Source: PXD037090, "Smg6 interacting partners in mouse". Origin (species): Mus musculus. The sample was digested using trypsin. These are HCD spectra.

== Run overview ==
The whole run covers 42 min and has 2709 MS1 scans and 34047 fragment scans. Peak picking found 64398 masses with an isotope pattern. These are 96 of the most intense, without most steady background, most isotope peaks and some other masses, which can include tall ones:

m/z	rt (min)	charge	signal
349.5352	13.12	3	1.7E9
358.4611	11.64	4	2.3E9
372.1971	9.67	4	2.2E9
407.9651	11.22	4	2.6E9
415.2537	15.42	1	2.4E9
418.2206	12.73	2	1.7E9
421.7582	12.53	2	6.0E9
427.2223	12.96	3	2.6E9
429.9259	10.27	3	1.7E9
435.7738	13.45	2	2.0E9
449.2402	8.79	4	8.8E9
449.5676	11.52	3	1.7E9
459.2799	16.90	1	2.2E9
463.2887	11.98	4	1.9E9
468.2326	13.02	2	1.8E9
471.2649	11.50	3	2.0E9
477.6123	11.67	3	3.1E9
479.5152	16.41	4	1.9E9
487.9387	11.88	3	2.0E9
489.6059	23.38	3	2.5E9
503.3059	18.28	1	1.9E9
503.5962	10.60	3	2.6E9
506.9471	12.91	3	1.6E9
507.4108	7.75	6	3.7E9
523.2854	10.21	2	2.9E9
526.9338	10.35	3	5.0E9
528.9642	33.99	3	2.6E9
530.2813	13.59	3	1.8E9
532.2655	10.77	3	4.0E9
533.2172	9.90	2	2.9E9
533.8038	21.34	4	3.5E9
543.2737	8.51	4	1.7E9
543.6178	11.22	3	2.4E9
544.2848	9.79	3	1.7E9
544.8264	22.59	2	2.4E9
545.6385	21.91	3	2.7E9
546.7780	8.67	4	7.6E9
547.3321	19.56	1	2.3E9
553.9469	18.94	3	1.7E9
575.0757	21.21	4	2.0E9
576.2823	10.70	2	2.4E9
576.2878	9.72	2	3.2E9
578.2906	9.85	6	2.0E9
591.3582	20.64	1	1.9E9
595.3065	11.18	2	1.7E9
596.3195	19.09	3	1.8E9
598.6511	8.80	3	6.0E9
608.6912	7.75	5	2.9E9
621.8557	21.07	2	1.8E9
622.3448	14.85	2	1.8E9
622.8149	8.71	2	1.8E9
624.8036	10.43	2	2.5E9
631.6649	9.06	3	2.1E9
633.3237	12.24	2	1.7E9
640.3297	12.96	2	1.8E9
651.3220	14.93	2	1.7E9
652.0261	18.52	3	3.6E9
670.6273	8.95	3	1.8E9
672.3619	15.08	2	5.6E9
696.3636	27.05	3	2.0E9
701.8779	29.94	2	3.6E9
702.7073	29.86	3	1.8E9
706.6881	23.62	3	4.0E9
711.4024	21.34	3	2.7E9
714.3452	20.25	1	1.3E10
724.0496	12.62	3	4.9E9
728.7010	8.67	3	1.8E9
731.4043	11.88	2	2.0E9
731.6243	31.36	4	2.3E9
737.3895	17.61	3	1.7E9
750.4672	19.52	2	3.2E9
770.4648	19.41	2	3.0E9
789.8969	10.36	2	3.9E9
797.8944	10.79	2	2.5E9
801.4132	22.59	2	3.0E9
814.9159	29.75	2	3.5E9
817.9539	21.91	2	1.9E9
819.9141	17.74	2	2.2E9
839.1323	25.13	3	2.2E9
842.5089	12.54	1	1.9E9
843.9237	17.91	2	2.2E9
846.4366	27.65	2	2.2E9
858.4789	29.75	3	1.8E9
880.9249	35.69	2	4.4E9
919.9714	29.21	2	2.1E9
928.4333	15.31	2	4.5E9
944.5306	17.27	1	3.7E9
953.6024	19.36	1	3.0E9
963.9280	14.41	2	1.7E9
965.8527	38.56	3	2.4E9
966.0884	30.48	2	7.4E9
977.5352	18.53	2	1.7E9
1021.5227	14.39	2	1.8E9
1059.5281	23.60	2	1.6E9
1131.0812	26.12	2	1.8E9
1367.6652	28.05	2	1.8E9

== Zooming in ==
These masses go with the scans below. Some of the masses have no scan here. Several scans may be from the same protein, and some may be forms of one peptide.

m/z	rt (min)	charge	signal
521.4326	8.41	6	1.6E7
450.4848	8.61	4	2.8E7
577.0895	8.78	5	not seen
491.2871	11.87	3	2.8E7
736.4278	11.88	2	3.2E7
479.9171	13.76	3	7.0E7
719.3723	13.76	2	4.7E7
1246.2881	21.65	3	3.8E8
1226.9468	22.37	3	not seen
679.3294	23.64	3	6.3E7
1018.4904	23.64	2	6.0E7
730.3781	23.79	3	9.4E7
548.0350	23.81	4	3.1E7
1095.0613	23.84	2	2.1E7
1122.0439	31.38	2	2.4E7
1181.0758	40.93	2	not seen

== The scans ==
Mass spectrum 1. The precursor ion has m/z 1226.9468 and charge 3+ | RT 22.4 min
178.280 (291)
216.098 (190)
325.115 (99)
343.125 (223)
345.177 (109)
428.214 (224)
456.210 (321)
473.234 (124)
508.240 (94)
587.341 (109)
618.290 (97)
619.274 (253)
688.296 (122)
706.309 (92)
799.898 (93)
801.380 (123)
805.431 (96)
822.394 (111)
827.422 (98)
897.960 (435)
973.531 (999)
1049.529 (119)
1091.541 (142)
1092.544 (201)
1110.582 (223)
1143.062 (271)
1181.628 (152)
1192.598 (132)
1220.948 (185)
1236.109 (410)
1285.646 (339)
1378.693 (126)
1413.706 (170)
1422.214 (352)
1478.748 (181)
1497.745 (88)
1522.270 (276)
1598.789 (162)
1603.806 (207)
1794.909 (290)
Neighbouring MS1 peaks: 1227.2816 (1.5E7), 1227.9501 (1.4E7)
Best candidate: QSSGLYSLSSVVSVTSSSQPVTCNVAHPATNTKVDK
P(correct): 0.99
Lower-ranked matches: none
Ion assignments:
216.10 b2
343.13 b4-NH3
345.18 internal SSGL
456.21 b5-NH3
473.23 b5
618.29 b6-H2O
619.27 b6-NH3
706.31 b7-NH3
799.90 y15(2+)
805.43 y7
897.96 y17(2+)
973.53 y9
1091.54 b11-H2O
1092.54 y21(2+)
1110.58 y10
1143.06 y22(2+)
1181.63 y11
1192.60 y23(2+)
1220.95 precursor-H2O(3+)
1236.11 y24(2+)
1285.65 y25(2+)
1378.69 y27(2+)
1413.71 y28-NH3(2+)
1422.21 y28(2+)
1478.75 y29(2+)
1497.75 y14
1522.27 y30(2+)
1598.79 y15
1603.81 y31(2+)
1794.91 y17

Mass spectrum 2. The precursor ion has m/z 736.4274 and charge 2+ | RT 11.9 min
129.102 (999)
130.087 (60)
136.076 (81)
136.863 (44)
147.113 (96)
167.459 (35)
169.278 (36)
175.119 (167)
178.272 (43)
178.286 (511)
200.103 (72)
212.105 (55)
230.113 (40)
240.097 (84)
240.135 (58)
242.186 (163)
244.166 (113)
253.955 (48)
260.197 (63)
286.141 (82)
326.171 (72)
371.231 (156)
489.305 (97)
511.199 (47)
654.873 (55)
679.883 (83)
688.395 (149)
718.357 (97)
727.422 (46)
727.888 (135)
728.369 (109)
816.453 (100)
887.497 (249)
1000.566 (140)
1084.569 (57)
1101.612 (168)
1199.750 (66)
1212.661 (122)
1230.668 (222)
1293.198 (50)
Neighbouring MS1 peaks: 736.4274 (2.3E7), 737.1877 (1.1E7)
Best candidate: LKETLAQAQTQLK
P(correct): 0.99
Lower-ranked matches: none
Ion assignments:
129.10 y1-H2O
130.09 y1-NH3
147.11 y1
242.19 b2
260.20 y2
371.23 b3
489.31 y4
654.87 b12-NH3(2+)
679.88 y12(2+)
688.40 y6
727.42 precursor-H2O(2+)
816.45 y7
887.50 y8
1000.57 y9
1101.61 y10
1212.66 b11
1230.67 y11

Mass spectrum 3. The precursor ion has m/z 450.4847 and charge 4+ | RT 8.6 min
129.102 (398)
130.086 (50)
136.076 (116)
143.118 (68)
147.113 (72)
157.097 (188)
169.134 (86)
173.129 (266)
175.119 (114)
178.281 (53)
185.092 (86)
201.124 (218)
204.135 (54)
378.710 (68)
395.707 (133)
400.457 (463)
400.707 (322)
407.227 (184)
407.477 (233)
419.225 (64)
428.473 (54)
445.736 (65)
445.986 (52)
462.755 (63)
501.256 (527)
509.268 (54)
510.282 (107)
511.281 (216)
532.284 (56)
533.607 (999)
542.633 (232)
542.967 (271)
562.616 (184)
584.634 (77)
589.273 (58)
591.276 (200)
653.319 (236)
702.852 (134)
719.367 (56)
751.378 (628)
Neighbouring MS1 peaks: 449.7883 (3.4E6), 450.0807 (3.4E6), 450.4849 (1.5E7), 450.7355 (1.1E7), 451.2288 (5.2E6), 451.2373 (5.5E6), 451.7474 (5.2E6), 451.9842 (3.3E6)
Best candidate: ISPPVKEEEAKGDNTGK
P(correct): 0.99
Lower-ranked matches: none
Ion assignments:
129.10 y1-H2O
130.09 y1-NH3
147.11 y1
157.10 internal SP-CO
173.13 a2
185.09 internal SP
201.12 b2
204.14 y2
395.71 y8(2+)
400.46 y15(4+)
400.71 y15(4+) 13C
419.23 y4
445.99 precursor-H2O(4+)
501.26 y14(3+)
533.61 y15(3+)
562.62 y16(3+)
589.27 y11(2+)
591.28 y6
653.32 y12(2+)
702.85 y13(2+)
719.37 y7
751.38 y14(2+)

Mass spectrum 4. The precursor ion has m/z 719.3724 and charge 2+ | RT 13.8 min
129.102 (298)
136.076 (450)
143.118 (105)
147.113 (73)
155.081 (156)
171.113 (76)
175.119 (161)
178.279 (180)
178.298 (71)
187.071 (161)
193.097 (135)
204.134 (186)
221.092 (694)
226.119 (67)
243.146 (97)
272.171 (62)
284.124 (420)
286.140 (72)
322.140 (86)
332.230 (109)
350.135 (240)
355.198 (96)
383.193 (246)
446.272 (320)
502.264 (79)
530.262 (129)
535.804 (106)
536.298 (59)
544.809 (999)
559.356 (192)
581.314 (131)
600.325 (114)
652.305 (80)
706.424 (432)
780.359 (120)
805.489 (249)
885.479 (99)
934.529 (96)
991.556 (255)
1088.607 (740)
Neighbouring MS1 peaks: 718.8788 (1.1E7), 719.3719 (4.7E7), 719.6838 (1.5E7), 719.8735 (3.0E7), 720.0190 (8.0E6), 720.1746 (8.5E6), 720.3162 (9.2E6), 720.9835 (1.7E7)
Best candidate: YGEPGEVFINKGK
P(correct): 0.99
Lower-ranked matches: none
Ion assignments:
129.10 y1-H2O
136.08 immonium Y
147.11 y1
155.08 internal PG
187.07 internal GE
193.10 a2
204.13 y2
221.09 b2
243.15 internal NK
284.12 internal GEP
286.14 internal GEV
322.14 a3
332.23 y3
350.14 b3
383.19 internal PGEV
446.27 y4
530.26 internal PGEVF
535.80 y10-H2O(2+)
536.30 y10-NH3(2+)
544.81 y10(2+)
559.36 y5
600.33 y11-H2O(2+)
706.42 y6
805.49 y7
934.53 y8
991.56 y9
1088.61 y10

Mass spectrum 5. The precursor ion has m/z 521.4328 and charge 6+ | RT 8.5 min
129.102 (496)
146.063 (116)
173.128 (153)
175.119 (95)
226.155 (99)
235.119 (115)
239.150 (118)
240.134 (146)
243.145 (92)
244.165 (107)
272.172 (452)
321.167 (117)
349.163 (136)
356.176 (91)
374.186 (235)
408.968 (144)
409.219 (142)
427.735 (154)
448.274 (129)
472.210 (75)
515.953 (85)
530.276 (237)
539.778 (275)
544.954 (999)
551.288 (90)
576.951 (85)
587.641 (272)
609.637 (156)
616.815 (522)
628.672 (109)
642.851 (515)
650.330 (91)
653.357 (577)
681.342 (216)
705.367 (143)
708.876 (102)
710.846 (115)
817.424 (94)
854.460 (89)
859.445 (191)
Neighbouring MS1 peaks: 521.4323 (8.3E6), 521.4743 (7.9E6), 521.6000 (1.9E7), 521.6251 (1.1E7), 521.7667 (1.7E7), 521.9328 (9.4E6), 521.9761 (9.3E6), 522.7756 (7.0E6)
Best candidate: GGKMPGGPKPGGGPGMGAPGGHPKPPHRGGGEPR
P(correct): 0.90
Lower-ranked matches: none
Ion assignments:
175.12 y1
226.16 internal PK
235.12 internal HP
243.15 b3
272.17 y2
349.16 internal PGGH
356.18 b4-H2O
374.19 b4
530.28 y10(2+)
539.78 b13(2+)
544.95 y16(3+)
587.64 y18(3+)
616.82 b15(2+)
642.85 y12(2+)
650.33 y20(3+)
710.85 b17(2+)

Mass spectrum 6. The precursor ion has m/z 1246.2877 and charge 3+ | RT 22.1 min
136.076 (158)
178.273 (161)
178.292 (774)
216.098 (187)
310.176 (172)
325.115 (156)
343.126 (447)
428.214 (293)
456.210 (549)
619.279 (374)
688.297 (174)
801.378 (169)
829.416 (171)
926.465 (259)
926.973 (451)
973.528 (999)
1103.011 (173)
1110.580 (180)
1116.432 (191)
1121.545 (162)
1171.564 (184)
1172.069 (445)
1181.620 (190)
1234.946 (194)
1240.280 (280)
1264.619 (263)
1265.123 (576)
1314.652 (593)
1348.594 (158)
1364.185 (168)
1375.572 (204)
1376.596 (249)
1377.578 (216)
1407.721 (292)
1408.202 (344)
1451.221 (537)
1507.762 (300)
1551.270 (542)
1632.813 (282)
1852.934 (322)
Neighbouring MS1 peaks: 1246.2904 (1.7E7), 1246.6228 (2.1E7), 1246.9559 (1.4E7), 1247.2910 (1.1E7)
Against scan 1, this peptide measures about 58.02 Da heavier. Shared peaks include scan 1's b2, y9, y10 and y11. Shifted by that mass, divided by the ion's charge: that scan's y17 to 1852.93, y17(2+) to 926.97, y21(2+) to 1121.55, y22(2+) to 1172.07, y24(2+) to 1265.12.
Best candidate: QSSGLYSLSSVVSVTSSSQPVTC(+57.02)N(+0.98)VAHPATNTKVDK
P(correct): 0.85
Lower-ranked matches: none
Ion assignments:
136.08 immonium Y
216.10 b2
343.13 b4-NH3
456.21 b5-NH3
619.28 b6-NH3
926.97 y17(2+)
973.53 y9
1110.58 y10
1121.55 y21(2+)
1172.07 y22(2+)
1181.62 y11
1240.28 precursor-H2O(3+)
1265.12 y24(2+)
1314.65 y25(2+)
1364.19 y26(2+)
1407.72 y27(2+)
1451.22 y28(2+)
1507.76 y29(2+)
1551.27 y30(2+)
1632.81 y31(2+)
1852.93 y17

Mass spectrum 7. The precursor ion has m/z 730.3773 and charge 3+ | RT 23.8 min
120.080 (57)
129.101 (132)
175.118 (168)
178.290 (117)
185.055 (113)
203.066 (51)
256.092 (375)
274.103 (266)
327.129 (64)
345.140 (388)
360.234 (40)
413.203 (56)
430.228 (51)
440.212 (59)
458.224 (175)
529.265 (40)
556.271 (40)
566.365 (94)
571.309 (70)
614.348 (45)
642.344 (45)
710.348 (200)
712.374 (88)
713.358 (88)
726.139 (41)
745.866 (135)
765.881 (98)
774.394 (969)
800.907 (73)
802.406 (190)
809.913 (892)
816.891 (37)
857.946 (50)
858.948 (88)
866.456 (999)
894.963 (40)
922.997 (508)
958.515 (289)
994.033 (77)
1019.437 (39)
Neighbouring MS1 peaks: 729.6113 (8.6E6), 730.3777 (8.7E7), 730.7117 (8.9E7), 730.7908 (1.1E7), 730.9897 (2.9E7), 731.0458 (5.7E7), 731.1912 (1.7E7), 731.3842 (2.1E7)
Best candidate: DSAALLAPLFSEEEAREGRK
P(correct): 0.90
Lower-ranked matches: none
Ion assignments:
120.08 immonium F
129.10 y1-H2O
185.06 b2-H2O
203.07 b2
256.09 b3-H2O
274.10 b3
327.13 b4-H2O
345.14 b4
360.23 y3
430.23 a5
440.21 b5-H2O
458.22 b5
571.31 b6
614.35 a7
642.34 b7
765.88 y13-NH3(2+)
774.39 y13(2+)
800.91 y14-H2O(2+)
809.91 y14(2+)
857.95 y15-NH3(2+)
866.46 y15(2+)
923.00 y16(2+)
958.52 y17(2+)
994.03 y18(2+)

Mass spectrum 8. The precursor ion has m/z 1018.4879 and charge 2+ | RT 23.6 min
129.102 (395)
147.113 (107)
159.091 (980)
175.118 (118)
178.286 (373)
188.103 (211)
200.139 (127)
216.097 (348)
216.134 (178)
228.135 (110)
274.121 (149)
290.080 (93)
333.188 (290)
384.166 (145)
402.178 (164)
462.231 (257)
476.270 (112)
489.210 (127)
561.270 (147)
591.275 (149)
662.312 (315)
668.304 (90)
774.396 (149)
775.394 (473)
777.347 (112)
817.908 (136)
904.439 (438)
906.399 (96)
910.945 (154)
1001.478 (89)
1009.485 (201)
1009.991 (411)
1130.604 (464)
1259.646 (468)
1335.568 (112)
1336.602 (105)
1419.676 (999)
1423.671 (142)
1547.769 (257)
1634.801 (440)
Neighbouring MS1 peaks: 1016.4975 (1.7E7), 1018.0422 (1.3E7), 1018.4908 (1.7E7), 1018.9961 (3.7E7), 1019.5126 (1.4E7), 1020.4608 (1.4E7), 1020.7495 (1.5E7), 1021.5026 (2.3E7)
Best candidate: NTWSKC(+57.02)EILELAEEGTR
P(correct): 0.99
Lower-ranked matches: none
Ion assignments:
159.09 immonium W
175.12 y1
188.10 a2
216.10 b2
216.13 internal SK
274.12 internal WS
290.08 internal C(+57.02)E
333.19 y3
384.17 b3-H2O
402.18 b3
462.23 y4
489.21 b4
591.28 y5
662.31 y6
774.40 y13(2+)
775.39 y7
817.91 y14(2+)
904.44 y8
910.95 y15(2+)
1009.49 precursor-H2O(2+)
1009.99 precursor-NH3(2+)
1130.60 y10
1259.65 y11
1419.68 y12
1547.77 y13
1634.80 y14

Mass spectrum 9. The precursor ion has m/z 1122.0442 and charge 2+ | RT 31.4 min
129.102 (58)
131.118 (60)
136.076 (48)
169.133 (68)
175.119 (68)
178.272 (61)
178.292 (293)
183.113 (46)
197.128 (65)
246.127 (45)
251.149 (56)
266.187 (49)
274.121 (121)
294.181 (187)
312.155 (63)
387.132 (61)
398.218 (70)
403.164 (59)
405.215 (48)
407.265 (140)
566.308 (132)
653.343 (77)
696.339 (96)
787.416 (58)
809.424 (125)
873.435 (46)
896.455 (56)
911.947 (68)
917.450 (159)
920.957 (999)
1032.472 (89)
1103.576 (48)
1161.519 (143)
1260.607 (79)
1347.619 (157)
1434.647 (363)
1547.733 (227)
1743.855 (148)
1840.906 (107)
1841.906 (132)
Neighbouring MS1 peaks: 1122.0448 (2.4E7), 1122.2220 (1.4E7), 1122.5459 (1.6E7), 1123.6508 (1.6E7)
Best candidate: LC(+57.02)EPPVLSSVEDTYSPFFR
P(correct): 0.90
Lower-ranked matches: none
Ion assignments:
136.08 immonium Y
169.13 internal PV-CO
175.12 y1
197.13 internal PV
246.13 a2
274.12 b2
294.18 internal PPV
387.13 internal C(+57.02)EP
403.16 b3
407.27 internal PPVL
566.31 y4
653.34 y5
696.34 b6
809.42 b7
896.46 b8
911.95 y16-H2O(2+)
917.45 y7
920.96 y16(2+)
1032.47 y8
1161.52 y9
1347.62 y11
1434.65 y12
1547.73 y13
1743.86 y15
1840.91 y16
1841.91 y16 13C

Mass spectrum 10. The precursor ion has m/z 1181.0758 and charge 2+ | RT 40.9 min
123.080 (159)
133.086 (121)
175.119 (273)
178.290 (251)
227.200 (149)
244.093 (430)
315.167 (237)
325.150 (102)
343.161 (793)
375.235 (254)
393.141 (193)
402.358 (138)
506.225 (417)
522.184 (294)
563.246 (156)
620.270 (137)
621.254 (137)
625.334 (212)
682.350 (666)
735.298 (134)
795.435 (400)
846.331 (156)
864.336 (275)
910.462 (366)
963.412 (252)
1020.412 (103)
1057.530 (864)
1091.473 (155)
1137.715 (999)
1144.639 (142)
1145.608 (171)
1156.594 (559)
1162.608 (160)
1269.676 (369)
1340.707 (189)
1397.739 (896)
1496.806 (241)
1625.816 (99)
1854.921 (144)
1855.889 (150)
Best candidate: (+43.01)-SGGVYGGDEVGALVFDIGSYTVR
P(correct): 0.50
Lower-ranked matches: none
Ion assignments:
175.12 y1
375.24 y3
393.14 internal YGGD
625.33 y5
682.35 y6
795.44 y7
910.46 y8
1057.53 y9
1156.59 y10
1269.68 y11
1340.71 y12
1397.74 y13
1496.81 y14
1854.92 y18

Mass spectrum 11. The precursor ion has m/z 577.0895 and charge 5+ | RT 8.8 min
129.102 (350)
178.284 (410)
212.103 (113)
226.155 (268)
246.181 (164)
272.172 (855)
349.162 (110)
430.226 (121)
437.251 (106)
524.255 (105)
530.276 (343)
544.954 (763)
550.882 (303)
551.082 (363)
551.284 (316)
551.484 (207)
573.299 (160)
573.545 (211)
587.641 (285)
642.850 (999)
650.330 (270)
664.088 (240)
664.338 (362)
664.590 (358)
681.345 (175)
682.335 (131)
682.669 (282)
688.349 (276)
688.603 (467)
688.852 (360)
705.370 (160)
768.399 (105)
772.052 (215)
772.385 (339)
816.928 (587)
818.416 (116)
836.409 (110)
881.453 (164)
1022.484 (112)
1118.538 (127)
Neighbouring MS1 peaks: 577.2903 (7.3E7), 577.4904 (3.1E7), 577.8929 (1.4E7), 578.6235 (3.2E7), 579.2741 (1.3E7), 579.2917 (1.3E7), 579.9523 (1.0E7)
Compared with scan 5, the neutral mass is about 242.14 Da lighter. Recurring here: that scan's y2, y10(2+), y12(2+), y16(3+), y18(3+) and y20(3+).
Best candidate: MPGGPKPGGGPGMGAPGGHPKPPHRGGGEPR
P(correct): 0.90
Lower-ranked matches: none
Ion assignments:
212.10 internal PGG
226.16 internal PK
272.17 y2
349.16 internal PGGH
437.25 internal PGGPK
530.28 y10(2+)
544.95 y16(3+)
550.88 y30(5+)
551.08 y30(5+) 13C
551.28 y30(5+) 13C2
551.48 y30(5+) 13C3
587.64 y18(3+)
642.85 y12(2+)
650.33 y20(3+)
768.40 y15(2+)
772.05 y25(3+)
772.39 y25(3+) 13C
816.93 y16(2+)
836.41 b10

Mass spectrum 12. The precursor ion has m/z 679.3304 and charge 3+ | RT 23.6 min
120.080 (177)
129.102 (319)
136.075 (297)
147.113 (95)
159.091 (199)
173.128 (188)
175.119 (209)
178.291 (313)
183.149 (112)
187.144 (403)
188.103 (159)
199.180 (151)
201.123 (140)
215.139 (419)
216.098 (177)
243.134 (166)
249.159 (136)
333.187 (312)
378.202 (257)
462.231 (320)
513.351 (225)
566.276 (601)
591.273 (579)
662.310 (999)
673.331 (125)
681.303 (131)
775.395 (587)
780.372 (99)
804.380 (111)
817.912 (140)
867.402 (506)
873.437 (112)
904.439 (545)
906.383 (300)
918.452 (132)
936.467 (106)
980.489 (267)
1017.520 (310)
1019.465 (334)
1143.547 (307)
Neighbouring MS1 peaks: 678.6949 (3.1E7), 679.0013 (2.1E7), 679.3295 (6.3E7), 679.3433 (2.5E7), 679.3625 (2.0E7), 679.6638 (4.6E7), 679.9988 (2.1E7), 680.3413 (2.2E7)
Same neutral mass as scan 8, at another charge and at about the same time. Recurring here: scan 8's y1, y3, y4, y5, y6, y7, y8 and y14(2+).
Best candidate: NTWSKC(+57.02)EILELAEEGTR
P(correct): 0.99
Lower-ranked matches: none
Ion assignments:
159.09 immonium W
175.12 y1
188.10 a2
215.14 internal EI-CO
216.10 b2
243.13 internal EI
333.19 y3
462.23 y4
591.27 y5
662.31 y6
673.33 precursor-H2O(3+)
775.40 y7
817.91 y14(2+)
904.44 y8
906.38 b7
1017.52 y9
1019.47 b8

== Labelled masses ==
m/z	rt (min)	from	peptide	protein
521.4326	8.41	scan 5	GGKMPGGPKPGGGPGMGAPGGHPKPPHRGGGEPR	Sfpq
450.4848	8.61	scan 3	ISPPVKEEEAKGDNTGK	Zc3h14
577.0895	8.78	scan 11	MPGGPKPGGGPGMGAPGGHPKPPHRGGGEPR	Sfpq
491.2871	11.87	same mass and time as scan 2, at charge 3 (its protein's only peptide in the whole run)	LKETLAQAQTQLK	Tekt1 (rests on one peptide)
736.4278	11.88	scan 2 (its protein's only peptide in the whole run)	LKETLAQAQTQLK	Tekt1 (rests on one peptide)
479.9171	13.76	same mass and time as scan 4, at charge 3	YGEPGEVFINKGK	Sfpq
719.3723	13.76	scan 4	YGEPGEVFINKGK	Sfpq
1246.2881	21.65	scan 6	QSSGLYSLSSVVSVTSSSQPVTC(+57.02)N(+0.98)VAHPATNTKVDK	-
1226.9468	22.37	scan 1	QSSGLYSLSSVVSVTSSSQPVTCNVAHPATNTKVDK	-
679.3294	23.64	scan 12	NTWSKC(+57.02)EILELAEEGTR	Tdrd6
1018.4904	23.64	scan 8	NTWSKC(+57.02)EILELAEEGTR	Tdrd6
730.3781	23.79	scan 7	DSAALLAPLFSEEEAREGRK	Tdrd6
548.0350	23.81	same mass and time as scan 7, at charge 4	DSAALLAPLFSEEEAREGRK	Tdrd6
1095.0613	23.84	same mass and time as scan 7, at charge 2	DSAALLAPLFSEEEAREGRK	Tdrd6
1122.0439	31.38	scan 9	LC(+57.02)EPPVLSSVEDTYSPFFR	Zc3h14
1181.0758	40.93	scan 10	(+43.01)-SGGVYGGDEVGALVFDIGSYTVR (uncertain)	Actl6a, if the peptide is right

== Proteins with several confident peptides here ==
- Scans 3 and 9: 2 peptides of Zinc finger CCCH domain-containing protein 14 (Zc3h14, Q8BJ05). These scans cover residues 260-278 and 408-424 of its 735 residues.
- Scans 4, 5 and 11: 3 peptides of Splicing factor, proline- and glutamine-rich (Sfpq, Q8VIJ6). These scans cover residues 201-234 and 312-324 of its 699 residues.
- Scans 7, 8 and 12: 2 peptides of Tudor domain-containing protein 6 (Tdrd6, P61407). These scans cover residues 1991-2010 and 2042-2058 of its 2134 residues.